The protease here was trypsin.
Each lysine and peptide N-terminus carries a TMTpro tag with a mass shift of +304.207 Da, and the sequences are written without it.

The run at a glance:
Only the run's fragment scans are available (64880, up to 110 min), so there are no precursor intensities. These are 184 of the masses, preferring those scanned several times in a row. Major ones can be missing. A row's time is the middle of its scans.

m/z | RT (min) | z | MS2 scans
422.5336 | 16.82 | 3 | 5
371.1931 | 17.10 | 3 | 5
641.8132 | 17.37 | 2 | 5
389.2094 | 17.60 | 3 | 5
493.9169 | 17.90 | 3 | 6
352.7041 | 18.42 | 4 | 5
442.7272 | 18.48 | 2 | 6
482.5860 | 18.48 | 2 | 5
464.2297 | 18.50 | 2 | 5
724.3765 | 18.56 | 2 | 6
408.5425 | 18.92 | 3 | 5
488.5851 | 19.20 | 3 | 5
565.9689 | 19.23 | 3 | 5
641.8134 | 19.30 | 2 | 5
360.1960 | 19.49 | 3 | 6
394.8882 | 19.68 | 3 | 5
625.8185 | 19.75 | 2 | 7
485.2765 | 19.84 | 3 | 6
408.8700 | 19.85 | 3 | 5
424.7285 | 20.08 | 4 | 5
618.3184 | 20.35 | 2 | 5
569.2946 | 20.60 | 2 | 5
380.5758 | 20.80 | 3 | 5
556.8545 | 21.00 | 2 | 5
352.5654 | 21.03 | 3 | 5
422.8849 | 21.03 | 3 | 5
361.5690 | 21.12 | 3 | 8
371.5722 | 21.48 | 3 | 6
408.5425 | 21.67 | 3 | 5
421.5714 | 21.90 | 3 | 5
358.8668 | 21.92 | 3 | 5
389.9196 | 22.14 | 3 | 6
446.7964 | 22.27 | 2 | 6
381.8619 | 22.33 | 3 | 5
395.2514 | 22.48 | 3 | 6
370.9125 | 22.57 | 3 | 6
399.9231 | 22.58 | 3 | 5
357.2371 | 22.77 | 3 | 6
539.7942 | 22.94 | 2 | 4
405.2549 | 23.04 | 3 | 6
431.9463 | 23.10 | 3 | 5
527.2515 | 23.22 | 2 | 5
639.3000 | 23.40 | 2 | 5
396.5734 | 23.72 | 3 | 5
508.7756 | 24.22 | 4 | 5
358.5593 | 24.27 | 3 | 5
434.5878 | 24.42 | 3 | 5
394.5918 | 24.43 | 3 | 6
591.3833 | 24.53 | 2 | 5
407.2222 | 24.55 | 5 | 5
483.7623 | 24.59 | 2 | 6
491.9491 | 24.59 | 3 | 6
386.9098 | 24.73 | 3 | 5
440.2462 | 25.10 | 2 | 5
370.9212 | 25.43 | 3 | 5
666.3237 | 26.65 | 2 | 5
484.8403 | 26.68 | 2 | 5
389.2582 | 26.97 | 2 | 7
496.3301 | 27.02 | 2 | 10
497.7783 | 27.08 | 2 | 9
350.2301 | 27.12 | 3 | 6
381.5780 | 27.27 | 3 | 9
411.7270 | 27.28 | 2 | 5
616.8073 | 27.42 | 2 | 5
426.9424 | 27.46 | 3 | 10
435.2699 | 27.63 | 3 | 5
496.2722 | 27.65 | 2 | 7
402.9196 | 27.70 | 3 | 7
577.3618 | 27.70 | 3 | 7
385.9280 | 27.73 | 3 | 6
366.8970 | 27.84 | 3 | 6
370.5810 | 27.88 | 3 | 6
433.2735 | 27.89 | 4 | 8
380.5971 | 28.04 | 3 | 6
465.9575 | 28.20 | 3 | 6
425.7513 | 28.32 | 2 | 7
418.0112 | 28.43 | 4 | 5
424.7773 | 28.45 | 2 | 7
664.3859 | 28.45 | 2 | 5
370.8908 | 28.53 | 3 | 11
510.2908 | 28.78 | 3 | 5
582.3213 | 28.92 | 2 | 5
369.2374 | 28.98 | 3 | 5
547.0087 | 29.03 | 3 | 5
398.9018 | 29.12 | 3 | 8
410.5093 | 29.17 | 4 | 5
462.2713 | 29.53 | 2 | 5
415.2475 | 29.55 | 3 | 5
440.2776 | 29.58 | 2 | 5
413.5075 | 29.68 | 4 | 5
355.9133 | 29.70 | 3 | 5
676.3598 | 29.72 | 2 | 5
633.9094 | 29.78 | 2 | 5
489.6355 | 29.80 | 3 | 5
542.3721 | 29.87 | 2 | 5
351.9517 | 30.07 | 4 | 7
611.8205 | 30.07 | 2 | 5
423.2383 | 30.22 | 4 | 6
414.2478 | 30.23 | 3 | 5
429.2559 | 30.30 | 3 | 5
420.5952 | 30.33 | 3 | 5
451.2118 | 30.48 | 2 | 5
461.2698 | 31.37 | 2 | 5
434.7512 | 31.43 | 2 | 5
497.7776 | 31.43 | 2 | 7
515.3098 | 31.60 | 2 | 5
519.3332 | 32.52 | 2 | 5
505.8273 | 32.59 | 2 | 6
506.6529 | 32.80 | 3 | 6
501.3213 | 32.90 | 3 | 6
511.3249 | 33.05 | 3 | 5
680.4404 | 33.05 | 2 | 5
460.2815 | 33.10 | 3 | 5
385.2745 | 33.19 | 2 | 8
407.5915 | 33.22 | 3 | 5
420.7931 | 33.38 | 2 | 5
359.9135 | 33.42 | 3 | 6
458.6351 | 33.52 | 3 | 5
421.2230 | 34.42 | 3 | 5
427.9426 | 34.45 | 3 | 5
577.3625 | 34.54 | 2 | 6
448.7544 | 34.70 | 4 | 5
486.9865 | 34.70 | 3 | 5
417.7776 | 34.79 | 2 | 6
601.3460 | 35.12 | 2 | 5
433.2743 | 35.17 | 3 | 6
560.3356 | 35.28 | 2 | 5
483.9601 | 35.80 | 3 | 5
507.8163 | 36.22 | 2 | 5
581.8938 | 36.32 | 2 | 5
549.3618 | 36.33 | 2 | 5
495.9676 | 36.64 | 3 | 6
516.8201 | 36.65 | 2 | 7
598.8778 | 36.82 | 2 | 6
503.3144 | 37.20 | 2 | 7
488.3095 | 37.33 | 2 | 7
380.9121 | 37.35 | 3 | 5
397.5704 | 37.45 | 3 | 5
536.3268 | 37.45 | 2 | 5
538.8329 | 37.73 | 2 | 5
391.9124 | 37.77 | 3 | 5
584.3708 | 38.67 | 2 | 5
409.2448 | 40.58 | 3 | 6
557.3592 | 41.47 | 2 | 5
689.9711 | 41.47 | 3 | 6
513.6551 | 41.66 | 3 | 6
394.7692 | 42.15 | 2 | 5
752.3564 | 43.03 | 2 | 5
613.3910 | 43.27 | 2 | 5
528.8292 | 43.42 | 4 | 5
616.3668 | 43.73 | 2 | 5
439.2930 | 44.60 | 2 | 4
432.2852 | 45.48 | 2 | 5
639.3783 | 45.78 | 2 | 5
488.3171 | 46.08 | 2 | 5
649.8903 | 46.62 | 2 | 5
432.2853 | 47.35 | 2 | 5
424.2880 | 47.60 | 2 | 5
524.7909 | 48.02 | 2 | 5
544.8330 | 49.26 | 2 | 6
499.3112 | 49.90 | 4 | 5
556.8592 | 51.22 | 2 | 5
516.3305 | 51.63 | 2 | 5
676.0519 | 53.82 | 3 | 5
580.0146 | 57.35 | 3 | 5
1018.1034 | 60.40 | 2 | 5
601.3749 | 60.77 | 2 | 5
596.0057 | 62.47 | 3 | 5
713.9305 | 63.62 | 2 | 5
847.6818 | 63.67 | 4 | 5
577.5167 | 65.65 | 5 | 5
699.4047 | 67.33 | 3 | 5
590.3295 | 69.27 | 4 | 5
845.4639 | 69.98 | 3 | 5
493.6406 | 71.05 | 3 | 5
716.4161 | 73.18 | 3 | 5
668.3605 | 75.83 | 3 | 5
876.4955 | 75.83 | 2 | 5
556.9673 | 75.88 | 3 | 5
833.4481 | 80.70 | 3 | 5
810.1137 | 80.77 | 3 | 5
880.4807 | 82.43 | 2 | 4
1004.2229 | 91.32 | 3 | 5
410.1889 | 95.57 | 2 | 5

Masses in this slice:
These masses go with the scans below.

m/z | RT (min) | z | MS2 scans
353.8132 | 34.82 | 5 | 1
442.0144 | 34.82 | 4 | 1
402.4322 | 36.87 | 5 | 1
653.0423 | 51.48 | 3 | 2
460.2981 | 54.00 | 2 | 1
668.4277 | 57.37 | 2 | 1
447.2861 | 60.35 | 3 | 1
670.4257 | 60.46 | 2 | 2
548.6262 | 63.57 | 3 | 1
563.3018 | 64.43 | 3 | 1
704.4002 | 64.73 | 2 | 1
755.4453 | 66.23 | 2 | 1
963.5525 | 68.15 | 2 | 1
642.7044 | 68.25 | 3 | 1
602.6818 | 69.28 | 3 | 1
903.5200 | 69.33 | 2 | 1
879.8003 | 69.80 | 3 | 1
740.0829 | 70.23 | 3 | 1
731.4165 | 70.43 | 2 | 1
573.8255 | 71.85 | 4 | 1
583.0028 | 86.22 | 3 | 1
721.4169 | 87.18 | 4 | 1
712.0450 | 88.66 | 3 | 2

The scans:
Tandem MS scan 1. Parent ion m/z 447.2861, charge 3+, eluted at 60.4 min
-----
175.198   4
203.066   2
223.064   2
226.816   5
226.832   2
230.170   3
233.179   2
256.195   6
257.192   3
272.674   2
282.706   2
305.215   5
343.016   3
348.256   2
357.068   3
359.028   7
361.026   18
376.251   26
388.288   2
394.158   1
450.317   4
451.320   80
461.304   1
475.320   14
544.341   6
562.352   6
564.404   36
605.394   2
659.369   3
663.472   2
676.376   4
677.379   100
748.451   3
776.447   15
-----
Matches:
- AVSDVLK - confident
Matched peaks: 451.320 is y1+, 564.404 is y2+, 282.706 is y2++, 663.472 is y3+, 376.251 is b1+, 475.320 is b2+, 562.352 is b3+, 677.379 is b4+, 776.447 is b5+, 544.341 is b3-H2O+, 659.369 is b4-H2O+, 348.256 is a1+, 748.451 is a5+, 203.066 is int(SD), 305.215 is intact tag

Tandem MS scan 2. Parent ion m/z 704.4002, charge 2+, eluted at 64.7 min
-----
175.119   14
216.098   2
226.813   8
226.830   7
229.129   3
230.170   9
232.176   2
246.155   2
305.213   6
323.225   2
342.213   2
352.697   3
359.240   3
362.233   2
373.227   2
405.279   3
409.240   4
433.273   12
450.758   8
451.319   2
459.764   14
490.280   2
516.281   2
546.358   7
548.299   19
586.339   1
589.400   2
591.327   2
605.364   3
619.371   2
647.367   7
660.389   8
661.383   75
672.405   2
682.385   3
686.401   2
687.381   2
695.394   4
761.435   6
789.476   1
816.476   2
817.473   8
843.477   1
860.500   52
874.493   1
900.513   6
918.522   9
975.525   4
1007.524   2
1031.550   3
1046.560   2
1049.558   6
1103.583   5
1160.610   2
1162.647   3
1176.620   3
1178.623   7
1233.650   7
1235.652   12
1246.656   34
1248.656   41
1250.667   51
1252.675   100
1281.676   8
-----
Matches:
- GADVGITMIAR - confident
Matched peaks: 175.119 is y1+, 246.155 is y2+, 359.240 is y3+, 490.280 is y4+, 591.327 is y5+, 761.435 is y7+, 860.500 is y8+, 975.525 is y9+, 1046.560 is y10+, 362.233 is b1+, 433.273 is b2+, 548.299 is b3+, 647.367 is b4+, 817.473 is b6+, 918.522 is b7+, 1049.558 is b8+, 1162.647 is b9+, 229.129 is y2-NH3+, 342.213 is y3-NH3+, 686.401 is y6-H2O+, 687.381 is y6-NH3+, 843.477 is y8-NH3+, 900.513 is b7-H2O+, 1031.550 is b8-H2O+, 405.279 is a2+, 619.371 is a4+, 789.476 is a6+, 695.394 is precursor-H2O++, 305.213 is intact tag

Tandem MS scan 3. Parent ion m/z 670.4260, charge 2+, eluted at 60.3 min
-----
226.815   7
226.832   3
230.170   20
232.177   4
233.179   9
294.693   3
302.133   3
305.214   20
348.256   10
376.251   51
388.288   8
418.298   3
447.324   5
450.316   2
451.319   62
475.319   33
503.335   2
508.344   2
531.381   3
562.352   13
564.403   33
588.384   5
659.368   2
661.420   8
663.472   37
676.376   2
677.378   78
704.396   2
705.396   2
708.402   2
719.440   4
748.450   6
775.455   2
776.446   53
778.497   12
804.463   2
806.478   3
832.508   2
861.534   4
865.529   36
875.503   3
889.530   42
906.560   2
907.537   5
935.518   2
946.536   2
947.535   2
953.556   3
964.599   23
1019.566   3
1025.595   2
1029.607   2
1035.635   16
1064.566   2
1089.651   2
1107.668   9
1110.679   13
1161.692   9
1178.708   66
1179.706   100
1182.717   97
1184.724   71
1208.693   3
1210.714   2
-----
Same neutral mass as scan 1, in a different charge state and at about the same time. Shared peaks include that scan's b1+, b2+, b3+, b4+, b5+, y1+, y2+ and y3+.
Matches:
- AVSDVLK - confident
Matched peaks: 451.319 is y1+, 564.403 is y2+, 663.472 is y3+, 778.497 is y4+, 865.529 is y5+, 964.599 is y6+, 376.251 is b1+, 475.319 is b2+, 562.352 is b3+, 677.378 is b4+, 776.446 is b5+, 889.530 is b6+, 659.368 is b4-H2O+, 348.256 is a1+, 447.324 is a2+, 748.450 is a5+, 861.534 is a6+, 661.420 is precursor-H2O++, 302.133 is int(VSD), 305.214 is intact tag
Probably mixed in: LLGMSEEETQHK/3 at m/z 670.70, with 531.381 is b2+, 719.440 is b4+, 806.478 is b5+, 935.518 is b6+, 1064.566 is b7+

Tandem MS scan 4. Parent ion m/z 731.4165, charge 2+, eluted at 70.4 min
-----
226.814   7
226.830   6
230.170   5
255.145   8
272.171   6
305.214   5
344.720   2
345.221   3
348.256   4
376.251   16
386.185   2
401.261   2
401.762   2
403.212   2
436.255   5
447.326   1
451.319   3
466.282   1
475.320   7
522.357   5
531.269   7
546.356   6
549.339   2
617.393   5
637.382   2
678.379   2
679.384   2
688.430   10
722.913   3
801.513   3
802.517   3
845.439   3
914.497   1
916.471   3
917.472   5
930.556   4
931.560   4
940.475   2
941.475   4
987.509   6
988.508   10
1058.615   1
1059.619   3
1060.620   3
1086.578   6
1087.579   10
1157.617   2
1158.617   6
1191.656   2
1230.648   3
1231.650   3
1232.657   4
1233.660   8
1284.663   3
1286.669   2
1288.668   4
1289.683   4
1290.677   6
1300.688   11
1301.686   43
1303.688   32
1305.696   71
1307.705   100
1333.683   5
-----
Matches:
- AVAAALEQMPR at M+1 - fairly confident
Matched peaks: 272.171 is y2+, 403.212 is y3+, 531.269 is y4+, 376.251 is b1+, 475.320 is b2+, 546.356 is b3+, 617.393 is b4+, 688.430 is b5+, 801.513 is b6+, 930.556 is b7+, 1058.615 is b8+, 255.145 is y2-NH3+, 386.185 is y3-NH3+, 348.256 is a1+, 447.326 is a2+, 305.214 is intact tag, 802.517 is b6+ isotope, 931.560 is b7+ isotope, 1059.619 is b8+ isotope, 1060.620 is b8+ 2nd isotope

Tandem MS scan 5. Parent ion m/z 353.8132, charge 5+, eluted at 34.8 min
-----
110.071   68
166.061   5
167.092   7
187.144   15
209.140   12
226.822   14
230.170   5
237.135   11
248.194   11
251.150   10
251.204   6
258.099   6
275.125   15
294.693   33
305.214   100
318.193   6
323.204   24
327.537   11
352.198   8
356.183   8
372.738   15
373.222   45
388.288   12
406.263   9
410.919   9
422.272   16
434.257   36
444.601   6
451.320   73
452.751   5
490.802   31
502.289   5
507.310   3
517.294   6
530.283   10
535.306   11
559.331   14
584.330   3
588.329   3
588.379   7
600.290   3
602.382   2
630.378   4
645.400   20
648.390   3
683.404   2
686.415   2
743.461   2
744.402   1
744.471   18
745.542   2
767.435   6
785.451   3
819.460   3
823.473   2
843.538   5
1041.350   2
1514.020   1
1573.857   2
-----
Matches:
- ETLHHVVGHK - confident
Matched peaks: 451.320 is y1+, 588.379 is y2+, 294.693 is y2++, 645.400 is y3+, 323.204 is y3++, 744.471 is y4+, 372.738 is y4++, 843.538 is y5+, 422.272 is y5++, 490.802 is y6++, 327.537 is y6+++, 559.331 is y7++, 373.222 is y7+++, 410.919 is y8+++, 444.601 is y9+++, 434.257 is b1+, 535.306 is b2+, 648.390 is b3+, 785.451 is b4+, 517.294 is b2-H2O+, 630.378 is b3-H2O+, 767.435 is b4-H2O+, 452.751 is b5-H2O++, 502.289 is b6-H2O++, 406.263 is a1+, 507.310 is a2+, 209.140 is int(HV-CO), 237.135 is int(HV), 251.150 is int(LH), 275.125 is int(HH), 352.198 is int(TLH), 110.071 is H immonium, 305.214 is intact tag

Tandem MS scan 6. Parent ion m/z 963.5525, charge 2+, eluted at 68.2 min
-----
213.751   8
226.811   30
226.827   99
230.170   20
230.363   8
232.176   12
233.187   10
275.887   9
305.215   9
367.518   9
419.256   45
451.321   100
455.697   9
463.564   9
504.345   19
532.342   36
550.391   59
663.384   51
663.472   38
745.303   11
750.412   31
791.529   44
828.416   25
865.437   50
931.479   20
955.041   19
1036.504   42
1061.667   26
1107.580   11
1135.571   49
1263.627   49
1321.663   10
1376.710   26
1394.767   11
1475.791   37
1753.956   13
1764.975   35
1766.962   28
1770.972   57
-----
Matches:
- NLMSDGNVQIVK - confident
Matched peaks: 451.321 is y1+, 550.391 is y2+, 663.472 is y3+, 791.529 is y4+, 1061.667 is y7+, 1394.767 is y10+, 419.256 is b1+, 532.342 is b2+, 663.384 is b3+, 750.412 is b4+, 865.437 is b5+, 1036.504 is b7+, 1135.571 is b8+, 1263.627 is b9+, 1376.710 is b10+, 1475.791 is b11+, 504.345 is a2+, 1107.580 is a8+, 955.041 is precursor-NH3++, 305.215 is intact tag

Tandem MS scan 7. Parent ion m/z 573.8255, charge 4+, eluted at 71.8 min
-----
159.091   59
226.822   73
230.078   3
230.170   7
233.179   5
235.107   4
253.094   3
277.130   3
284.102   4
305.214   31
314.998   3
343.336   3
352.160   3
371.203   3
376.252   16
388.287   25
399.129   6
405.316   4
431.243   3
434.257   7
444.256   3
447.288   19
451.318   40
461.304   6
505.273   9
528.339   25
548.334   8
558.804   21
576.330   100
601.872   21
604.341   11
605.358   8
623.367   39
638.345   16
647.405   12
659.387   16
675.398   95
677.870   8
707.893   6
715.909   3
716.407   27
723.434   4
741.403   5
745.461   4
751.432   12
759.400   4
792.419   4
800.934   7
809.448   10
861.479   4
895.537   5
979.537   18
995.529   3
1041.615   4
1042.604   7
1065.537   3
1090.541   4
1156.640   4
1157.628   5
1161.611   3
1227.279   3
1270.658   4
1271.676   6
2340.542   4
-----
Matches:
- AAEVWNDFKGDK - confident
Matched peaks: 451.318 is y1+, 623.367 is y3+, 528.339 is y4++, 601.872 is y5++, 659.387 is y6++, 716.407 is y7++, 809.448 is y8++, 376.252 is b1+, 447.288 is b2+, 576.330 is b3+, 675.398 is b4+, 861.479 is b5+, 1090.541 is b7+, 605.358 is y3-H2O+, 707.893 is y7-NH3++, 800.934 is y8-NH3++, 548.334 is a3+, 647.405 is a4+, 230.078 is int(ND), 159.091 is W immonium, 305.214 is intact tag

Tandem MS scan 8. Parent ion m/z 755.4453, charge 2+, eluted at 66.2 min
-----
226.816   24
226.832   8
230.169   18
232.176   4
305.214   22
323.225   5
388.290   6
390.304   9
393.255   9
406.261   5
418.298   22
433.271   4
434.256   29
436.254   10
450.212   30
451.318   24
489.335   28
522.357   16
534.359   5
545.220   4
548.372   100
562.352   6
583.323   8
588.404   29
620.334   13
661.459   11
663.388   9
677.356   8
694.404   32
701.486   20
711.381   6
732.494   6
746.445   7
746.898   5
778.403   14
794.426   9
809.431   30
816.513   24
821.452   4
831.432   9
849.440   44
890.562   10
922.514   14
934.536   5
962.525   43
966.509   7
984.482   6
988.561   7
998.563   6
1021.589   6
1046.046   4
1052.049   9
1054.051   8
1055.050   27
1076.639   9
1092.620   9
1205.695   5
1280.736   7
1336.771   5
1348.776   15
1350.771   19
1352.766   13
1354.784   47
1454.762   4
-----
Matches:
- EWGTALPK - fairly confident
Matched peaks: 451.318 is y1+, 548.372 is y2+, 661.459 is y3+, 732.494 is y4+, 890.562 is y6+, 1076.639 is y7+, 434.256 is b1+, 620.334 is b2+, 677.356 is b3+, 778.403 is b4+, 849.440 is b5+, 962.525 is b6+, 816.513 is y5-NH3+, 831.432 is b5-H2O+, 406.261 is a1+, 746.445 is precursor-H2O++, 305.214 is intact tag

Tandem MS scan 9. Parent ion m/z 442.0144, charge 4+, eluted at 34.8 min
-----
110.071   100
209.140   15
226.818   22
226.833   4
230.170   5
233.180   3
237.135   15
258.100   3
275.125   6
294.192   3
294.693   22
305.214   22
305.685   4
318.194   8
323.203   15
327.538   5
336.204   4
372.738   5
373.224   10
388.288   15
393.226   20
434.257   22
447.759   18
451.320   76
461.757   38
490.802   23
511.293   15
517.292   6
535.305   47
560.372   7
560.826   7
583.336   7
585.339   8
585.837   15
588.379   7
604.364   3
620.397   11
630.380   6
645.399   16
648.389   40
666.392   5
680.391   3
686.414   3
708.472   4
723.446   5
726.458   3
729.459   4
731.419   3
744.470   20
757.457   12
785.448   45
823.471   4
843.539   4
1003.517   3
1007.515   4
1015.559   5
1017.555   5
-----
Same neutral mass as scan 5, at another charge and at about the same time. Shared peaks include scan 5's y3+, y3++, y4+, y4++, y5+, y6++, y6+++ and y7+++.
Matches:
- ETLHHVVGHK - confident
Matched peaks: 451.320 is y1+, 588.379 is y2+, 294.693 is y2++, 645.399 is y3+, 323.203 is y3++, 744.470 is y4+, 372.738 is y4++, 843.539 is y5+, 490.802 is y6++, 327.538 is y6+++, 373.224 is y7+++, 666.392 is y9++, 434.257 is b1+, 535.305 is b2+, 648.389 is b3+, 785.448 is b4+, 393.226 is b4++, 461.757 is b5++, 511.293 is b6++, 560.826 is b7++, 726.458 is y4-H2O+, 517.292 is b2-H2O+, 630.380 is b3-H2O+, 620.397 is a3+, 757.457 is a4+, 209.140 is int(HV-CO), 237.135 is int(HV), 275.125 is int(HH), 336.204 is int(HVV), 110.071 is H immonium, 305.214 is intact tag

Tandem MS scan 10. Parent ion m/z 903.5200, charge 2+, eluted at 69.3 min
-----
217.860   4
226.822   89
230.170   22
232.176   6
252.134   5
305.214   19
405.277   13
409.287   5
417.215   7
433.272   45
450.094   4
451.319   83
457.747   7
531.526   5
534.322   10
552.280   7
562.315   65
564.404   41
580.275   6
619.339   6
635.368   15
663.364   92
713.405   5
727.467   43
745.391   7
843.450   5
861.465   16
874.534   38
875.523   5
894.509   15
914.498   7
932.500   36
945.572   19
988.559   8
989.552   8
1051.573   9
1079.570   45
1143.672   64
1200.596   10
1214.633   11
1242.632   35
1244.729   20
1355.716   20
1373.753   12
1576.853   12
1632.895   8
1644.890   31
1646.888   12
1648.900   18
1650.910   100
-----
Matches:
- QETPTAFYIK - confident
Matched peaks: 451.319 is y1+, 564.404 is y2+, 727.467 is y3+, 874.534 is y4+, 945.572 is y5+, 1143.672 is y7+, 1244.729 is y8+, 1373.753 is y9+, 433.272 is b1+, 562.315 is b2+, 663.364 is b3+, 861.465 is b5+, 932.500 is b6+, 1079.570 is b7+, 1242.632 is b8+, 1355.716 is b9+, 843.450 is b5-H2O+, 914.498 is b6-H2O+, 405.277 is a1+, 534.322 is a2+, 635.368 is a3+, 1051.573 is a7+, 1214.633 is a8+, 894.509 is precursor-H2O++, 417.215 is int(PTAF), 580.275 is int(PTAFY), 305.214 is intact tag

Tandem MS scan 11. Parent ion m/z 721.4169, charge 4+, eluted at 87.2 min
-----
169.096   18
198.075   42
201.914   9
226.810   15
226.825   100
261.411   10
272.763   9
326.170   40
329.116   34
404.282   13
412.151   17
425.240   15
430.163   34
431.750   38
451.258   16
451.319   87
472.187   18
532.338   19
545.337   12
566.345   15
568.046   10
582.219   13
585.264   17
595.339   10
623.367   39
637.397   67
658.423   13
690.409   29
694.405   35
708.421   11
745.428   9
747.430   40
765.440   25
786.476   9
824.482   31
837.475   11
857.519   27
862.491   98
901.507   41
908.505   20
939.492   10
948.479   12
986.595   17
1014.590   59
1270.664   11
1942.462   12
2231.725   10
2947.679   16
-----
Matches:
- VQSAGPGIPVEVLGLEAVPAAGDK - confident
Matched peaks: 451.319 is y1+, 566.345 is y2+, 623.367 is y3+, 694.405 is y4+, 765.440 is y5+, 862.491 is y6+, 431.750 is y6++, 404.282 is b1+, 532.338 is b2+, 690.409 is b4+, 747.430 is b5+, 901.507 is b7+, 1014.590 is b8+, 986.595 is a8+, 169.096 is int(PA), 326.170 is int(PVE), 425.240 is int(PVEV), 595.339 is int(PVEVLG)

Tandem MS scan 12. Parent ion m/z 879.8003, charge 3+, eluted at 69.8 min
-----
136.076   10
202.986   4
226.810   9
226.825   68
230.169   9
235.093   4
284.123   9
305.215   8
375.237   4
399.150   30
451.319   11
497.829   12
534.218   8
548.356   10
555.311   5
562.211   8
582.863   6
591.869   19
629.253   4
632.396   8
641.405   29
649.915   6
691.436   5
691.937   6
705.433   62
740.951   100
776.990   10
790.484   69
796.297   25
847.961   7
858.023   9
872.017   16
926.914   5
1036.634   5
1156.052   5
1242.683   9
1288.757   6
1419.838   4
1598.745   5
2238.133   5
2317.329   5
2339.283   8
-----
Matches:
- KGSITSVQAVYVPADDYTD - confident
Matched peaks: 235.093 is y2+, 796.297 is y7+, 497.829 is b4++, 548.356 is b5++, 591.869 is b6++, 641.405 is b7++, 705.433 is b8++, 740.951 is b9++, 790.484 is b10++, 872.017 is b11++, 582.863 is b6-H2O++, 632.396 is b7-H2O++, 284.123 is int(PAD), 399.150 is int(PADD), 562.211 is int(PADDY), 136.076 is Y immonium, 305.215 is intact tag

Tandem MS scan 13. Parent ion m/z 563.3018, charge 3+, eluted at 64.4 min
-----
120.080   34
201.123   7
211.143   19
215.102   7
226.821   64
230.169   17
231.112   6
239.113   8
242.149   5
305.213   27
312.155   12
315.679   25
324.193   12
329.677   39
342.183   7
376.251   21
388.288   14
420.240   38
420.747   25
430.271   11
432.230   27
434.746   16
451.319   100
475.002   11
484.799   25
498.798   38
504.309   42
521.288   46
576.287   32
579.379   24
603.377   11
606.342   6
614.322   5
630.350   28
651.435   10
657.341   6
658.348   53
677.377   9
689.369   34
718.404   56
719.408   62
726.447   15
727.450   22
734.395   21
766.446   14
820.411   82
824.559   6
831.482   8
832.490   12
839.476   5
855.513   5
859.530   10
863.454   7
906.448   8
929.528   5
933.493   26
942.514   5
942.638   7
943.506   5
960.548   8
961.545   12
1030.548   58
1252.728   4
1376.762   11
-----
Matches:
- DTHPIMLGSWAR - confident
Matched peaks: 432.230 is y3+, 576.287 is y5+, 689.369 is y6+, 820.411 is y7+, 933.493 is y8+, 1030.548 is y9+, 420.240 is b1+, 521.288 is b2+, 658.348 is b3+, 329.677 is b3++, 434.746 is b5++, 630.350 is a3+, 342.183 is int(PIM), 305.213 is intact tag
Probably mixed in: AQVDLQFQK/3 at m/z 562.33, with 451.319 is y1+, 504.309 is b2+, 579.379 is y2+, 603.377 is b3+, 718.404 is b4+, 726.447 is y3+, 831.482 is b5+

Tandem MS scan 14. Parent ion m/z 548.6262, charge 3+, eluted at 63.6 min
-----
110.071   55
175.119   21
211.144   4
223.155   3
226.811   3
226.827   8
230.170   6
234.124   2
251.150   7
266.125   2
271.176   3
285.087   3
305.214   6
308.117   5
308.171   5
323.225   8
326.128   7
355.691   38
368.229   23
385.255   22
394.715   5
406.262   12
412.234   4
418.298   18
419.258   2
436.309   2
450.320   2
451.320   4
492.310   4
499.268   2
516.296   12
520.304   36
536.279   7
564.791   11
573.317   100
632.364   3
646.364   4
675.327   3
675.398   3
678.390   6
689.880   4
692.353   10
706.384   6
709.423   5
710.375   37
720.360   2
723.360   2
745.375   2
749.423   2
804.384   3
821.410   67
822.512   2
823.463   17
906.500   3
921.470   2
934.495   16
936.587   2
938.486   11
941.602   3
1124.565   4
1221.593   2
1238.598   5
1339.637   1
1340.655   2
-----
Matches:
- TNWDLHGMPIR - confident
Matched peaks: 175.119 is y1+, 385.255 is y3+, 516.296 is y4+, 573.317 is y5+, 710.375 is y6+, 355.691 is y6++, 823.463 is y7+, 412.234 is y7++, 938.486 is y8+, 1124.565 is y9+, 1238.598 is y10+, 406.262 is b1+, 520.304 is b2+, 706.384 is b3+, 821.410 is b4+, 934.495 is b5+, 536.279 is b6++, 564.791 is b7++, 271.176 is y2-NH3+, 368.229 is y3-NH3+, 499.268 is y4-NH3+, 1221.593 is y10-NH3+, 804.384 is b4-NH3+, 1339.637 is b9-NH3+, 492.310 is a2+, 678.390 is a3+, 906.500 is a5+, 211.144 is int(PI), 223.155 is int(LH-CO), 251.150 is int(LH), 308.171 is int(LHG), 326.128 is int(HGM), 110.071 is H immonium, 305.214 is intact tag

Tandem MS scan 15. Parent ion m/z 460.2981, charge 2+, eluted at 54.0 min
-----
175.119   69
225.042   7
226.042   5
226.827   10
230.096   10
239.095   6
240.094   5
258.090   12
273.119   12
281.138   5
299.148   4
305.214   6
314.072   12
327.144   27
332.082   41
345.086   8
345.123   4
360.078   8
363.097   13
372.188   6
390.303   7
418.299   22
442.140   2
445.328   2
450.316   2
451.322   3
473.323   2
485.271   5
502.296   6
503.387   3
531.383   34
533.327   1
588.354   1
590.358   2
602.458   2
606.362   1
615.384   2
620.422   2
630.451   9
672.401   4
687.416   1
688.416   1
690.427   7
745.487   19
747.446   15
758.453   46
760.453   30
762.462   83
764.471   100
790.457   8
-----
Matches: no confident match

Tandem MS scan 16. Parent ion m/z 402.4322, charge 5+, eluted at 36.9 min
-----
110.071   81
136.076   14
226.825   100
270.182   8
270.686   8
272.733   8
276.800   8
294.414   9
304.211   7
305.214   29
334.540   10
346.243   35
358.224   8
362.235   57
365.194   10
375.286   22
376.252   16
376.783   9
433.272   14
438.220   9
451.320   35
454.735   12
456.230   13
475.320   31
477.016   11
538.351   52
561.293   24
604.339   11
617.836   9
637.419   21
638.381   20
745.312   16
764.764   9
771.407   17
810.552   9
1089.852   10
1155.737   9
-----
Matches:
- GASNHHVNLHVSK - confident
Matched peaks: 451.320 is y1+, 538.351 is y2+, 637.419 is y3+, 334.540 is y6+++, 362.235 is b1+, 433.272 is b2+, 771.407 is b5+, 454.735 is b6++, 561.293 is b8++, 617.836 is b9++, 365.194 is int(NLH), 110.071 is H immonium, 305.214 is intact tag

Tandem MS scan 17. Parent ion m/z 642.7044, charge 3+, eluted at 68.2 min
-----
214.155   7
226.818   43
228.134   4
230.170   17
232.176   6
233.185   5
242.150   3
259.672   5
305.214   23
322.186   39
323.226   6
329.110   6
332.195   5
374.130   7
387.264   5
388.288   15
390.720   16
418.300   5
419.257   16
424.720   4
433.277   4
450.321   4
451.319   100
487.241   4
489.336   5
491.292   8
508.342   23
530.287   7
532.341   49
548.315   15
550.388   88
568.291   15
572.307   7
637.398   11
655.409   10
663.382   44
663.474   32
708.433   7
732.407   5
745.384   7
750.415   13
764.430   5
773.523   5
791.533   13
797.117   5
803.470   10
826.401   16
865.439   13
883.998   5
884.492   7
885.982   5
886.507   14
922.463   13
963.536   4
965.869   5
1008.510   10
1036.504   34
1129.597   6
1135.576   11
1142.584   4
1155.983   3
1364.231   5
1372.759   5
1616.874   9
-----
The same neutral mass as scan 6, in a different charge state and at about the same time. Recurring here: scan 6's b4+, b5+, b7+, b8+, y1+, y2+, y3+ and y4+.
Matches:
- NLMSDGNVQIVK - confident
Matched peaks: 451.319 is y1+, 550.388 is y2+, 663.474 is y3+, 791.533 is y4+, 419.257 is b1+, 532.341 is b2+, 663.382 is b3+, 750.415 is b4+, 865.439 is b5+, 922.463 is b6+, 1036.504 is b7+, 1135.576 is b8+, 773.523 is y4-H2O+, 732.407 is b4-H2O+, 1008.510 is a7+, 214.155 is int(QI-CO), 228.134 is int(VQ), 242.150 is int(QI), 374.130 is int(SDGN), 305.214 is intact tag

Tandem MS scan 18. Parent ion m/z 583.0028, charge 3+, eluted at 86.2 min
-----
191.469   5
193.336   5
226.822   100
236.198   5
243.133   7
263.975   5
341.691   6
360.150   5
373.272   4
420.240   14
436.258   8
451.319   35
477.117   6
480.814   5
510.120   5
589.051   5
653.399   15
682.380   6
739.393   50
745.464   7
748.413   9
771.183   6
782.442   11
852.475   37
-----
Matches:
- N[+0.9840]YVGLIEAMK - confident
Matched peaks: 451.319 is y1+, 653.399 is y3+, 782.442 is y4+, 420.240 is b1+, 682.380 is b3+, 739.393 is b4+, 852.475 is b5+, 243.133 is int(IE)

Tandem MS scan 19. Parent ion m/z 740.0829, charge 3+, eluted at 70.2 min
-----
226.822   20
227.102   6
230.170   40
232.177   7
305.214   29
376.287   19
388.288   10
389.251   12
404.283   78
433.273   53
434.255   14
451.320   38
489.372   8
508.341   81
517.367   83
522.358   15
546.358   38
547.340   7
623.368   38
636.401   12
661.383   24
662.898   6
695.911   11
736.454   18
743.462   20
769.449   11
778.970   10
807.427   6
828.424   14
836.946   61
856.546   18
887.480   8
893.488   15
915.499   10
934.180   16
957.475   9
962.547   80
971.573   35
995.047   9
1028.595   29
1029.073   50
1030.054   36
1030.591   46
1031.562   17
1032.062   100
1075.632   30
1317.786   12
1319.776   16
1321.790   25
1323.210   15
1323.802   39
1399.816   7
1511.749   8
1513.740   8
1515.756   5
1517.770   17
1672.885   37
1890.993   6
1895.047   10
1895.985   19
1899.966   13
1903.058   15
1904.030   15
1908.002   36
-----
Matches:
- QIPGKEEFYETLR - confident
Matched peaks: 389.251 is y3+, 828.424 is y6+, 957.475 is y7+, 1672.885 is y11+, 836.946 is y11++, 893.488 is y12++, 433.273 is b1+, 546.358 is b2+, 695.911 is b7++, 769.449 is b8++, 915.499 is b10++, 305.214 is intact tag

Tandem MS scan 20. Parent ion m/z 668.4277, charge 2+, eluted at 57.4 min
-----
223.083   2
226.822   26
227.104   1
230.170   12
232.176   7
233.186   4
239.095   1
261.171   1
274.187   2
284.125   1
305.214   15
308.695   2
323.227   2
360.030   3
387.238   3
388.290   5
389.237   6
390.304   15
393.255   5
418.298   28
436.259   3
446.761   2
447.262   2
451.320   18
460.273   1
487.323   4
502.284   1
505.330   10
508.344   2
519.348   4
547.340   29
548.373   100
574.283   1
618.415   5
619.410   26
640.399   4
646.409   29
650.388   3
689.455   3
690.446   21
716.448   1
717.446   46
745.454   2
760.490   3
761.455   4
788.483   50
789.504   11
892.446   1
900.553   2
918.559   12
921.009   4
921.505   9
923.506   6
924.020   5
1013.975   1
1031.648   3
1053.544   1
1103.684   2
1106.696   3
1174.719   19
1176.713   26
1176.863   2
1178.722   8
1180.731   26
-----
Matches:
- IEVAAPK - confident
Matched peaks: 451.320 is y1+, 548.373 is y2+, 619.410 is y3+, 690.446 is y4+, 918.559 is y6+, 418.298 is b1+, 547.340 is b2+, 646.409 is b3+, 717.446 is b4+, 788.483 is b5+, 900.553 is y6-H2O+, 390.304 is a1+, 519.348 is a2+, 618.415 is a3+, 689.455 is a4+, 760.490 is a5+, 305.214 is intact tag

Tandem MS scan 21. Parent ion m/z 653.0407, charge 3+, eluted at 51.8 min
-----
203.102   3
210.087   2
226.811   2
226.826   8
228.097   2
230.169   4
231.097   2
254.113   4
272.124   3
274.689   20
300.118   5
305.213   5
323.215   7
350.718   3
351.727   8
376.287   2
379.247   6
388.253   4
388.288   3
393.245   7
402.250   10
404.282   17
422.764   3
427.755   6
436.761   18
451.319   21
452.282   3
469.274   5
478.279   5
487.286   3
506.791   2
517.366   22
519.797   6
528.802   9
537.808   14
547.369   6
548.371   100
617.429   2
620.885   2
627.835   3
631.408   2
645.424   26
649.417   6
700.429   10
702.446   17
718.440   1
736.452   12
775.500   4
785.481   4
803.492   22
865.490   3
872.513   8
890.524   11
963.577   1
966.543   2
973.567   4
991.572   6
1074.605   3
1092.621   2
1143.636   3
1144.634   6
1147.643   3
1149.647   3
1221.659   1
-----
Matches:
- VLQGTSTTESTPK - confident
Matched peaks: 451.319 is y1+, 548.371 is y2+, 274.689 is y2++, 649.417 is y3+, 736.452 is y4+, 865.490 is y5+, 966.543 is y6+, 404.282 is b1+, 517.366 is b2+, 645.424 is b3+, 702.446 is b4+, 803.492 is b5+, 890.524 is b6+, 991.572 is b7+, 1092.621 is b8+, 1221.659 is b9+, 631.408 is y3-H2O+, 718.440 is y4-H2O+, 785.481 is b5-H2O+, 872.513 is b6-H2O+, 973.567 is b7-H2O+, 1074.605 is b8-H2O+, 376.287 is a1+, 617.429 is a3+, 775.500 is a5+, 963.577 is a7+, 203.102 is int(TT), 231.097 is int(TE), 305.213 is intact tag

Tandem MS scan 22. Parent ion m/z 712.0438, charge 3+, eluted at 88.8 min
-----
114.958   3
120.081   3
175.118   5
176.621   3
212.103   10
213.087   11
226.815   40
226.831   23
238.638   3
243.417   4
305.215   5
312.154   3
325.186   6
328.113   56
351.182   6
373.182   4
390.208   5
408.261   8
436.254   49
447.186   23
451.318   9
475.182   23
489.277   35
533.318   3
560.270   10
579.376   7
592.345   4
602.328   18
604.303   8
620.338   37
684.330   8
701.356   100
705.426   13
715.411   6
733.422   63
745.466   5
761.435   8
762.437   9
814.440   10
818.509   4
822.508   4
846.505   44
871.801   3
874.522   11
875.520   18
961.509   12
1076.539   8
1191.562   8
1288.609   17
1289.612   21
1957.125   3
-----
Matches:
- MPSLLPDDFIPDVNTR - confident
Matched peaks: 175.118 is y1+, 390.208 is y3+, 489.277 is y4+, 604.303 is y5+, 701.356 is y6+, 351.182 is y6++, 814.440 is y7+, 961.509 is y8+, 1076.539 is y9+, 1191.562 is y10+, 1288.609 is y11+, 436.254 is b1+, 620.338 is b3+, 733.422 is b4+, 846.505 is b5+, 373.182 is y3-NH3+, 684.330 is y6-NH3+, 602.328 is b3-H2O+, 715.411 is b4-H2O+, 408.261 is a1+, 592.345 is a3+, 705.426 is a4+, 818.509 is a5+, 213.087 is int(PD), 312.154 is int(PDV), 328.113 is int(PDD), 475.182 is int(PDDF), 120.081 is F immonium, 305.215 is intact tag, 1289.612 is y11+ isotope

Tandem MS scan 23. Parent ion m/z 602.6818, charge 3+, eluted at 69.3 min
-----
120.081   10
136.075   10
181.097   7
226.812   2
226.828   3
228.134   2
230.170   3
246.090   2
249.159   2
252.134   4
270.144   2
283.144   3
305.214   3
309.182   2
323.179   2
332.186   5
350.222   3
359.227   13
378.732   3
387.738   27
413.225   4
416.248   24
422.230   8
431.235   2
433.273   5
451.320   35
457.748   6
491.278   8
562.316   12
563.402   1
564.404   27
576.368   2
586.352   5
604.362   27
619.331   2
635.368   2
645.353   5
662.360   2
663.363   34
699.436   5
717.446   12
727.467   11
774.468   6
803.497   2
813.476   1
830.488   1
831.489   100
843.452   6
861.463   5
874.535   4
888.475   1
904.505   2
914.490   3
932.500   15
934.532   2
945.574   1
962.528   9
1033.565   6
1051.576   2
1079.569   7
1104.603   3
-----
Same neutral mass as scan 10, at another charge and at about the same time. Shared peaks include scan 10's b5+, b6+, b7+, y1+, y2+, y3+, y4+ and y5+.
Matches:
- QETPTAFYIK - confident
Matched peaks: 451.320 is y1+, 564.404 is y2+, 727.467 is y3+, 874.535 is y4+, 945.574 is y5+, 433.273 is b1+, 562.316 is b2+, 663.363 is b3+, 861.463 is b5+, 932.500 is b6+, 1079.569 is b7+, 645.353 is b3-H2O+, 843.452 is b5-H2O+, 914.490 is b6-H2O+, 635.368 is a3+, 904.505 is a6+, 1051.576 is a7+, 252.134 is int(PTA-H2O), 270.144 is int(PTA), 120.081 is F immonium, 136.075 is Y immonium, 305.214 is intact tag

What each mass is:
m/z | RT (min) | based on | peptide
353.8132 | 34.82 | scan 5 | ETLHHVVGHK
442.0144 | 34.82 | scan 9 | ETLHHVVGHK
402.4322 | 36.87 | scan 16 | GASNHHVNLHVSK
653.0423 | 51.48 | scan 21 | VLQGTSTTESTPK
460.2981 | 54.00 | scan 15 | no label
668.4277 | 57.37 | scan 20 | IEVAAPK
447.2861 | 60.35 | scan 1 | AVSDVLK
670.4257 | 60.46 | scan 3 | AVSDVLK
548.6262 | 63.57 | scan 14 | TNWDLHGMPIR
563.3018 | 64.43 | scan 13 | DTHPIMLGSWAR
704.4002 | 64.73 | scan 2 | GADVGITMIAR
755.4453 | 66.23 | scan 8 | EWGTALPK
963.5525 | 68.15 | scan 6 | NLMSDGNVQIVK
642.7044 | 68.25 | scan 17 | NLMSDGNVQIVK
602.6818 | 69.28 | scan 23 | QETPTAFYIK
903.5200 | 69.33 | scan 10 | QETPTAFYIK
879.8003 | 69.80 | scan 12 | KGSITSVQAVYVPADDYTD
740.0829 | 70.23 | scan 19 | QIPGKEEFYETLR
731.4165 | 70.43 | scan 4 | AVAAALEQMPR at M+1
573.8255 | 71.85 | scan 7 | AAEVWNDFKGDK
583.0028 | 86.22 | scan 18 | N[+0.9840]YVGLIEAMK
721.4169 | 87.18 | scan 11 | VQSAGPGIPVEVLGLEAVPAAGDK
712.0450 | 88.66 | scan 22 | MPSLLPDDFIPDVNTR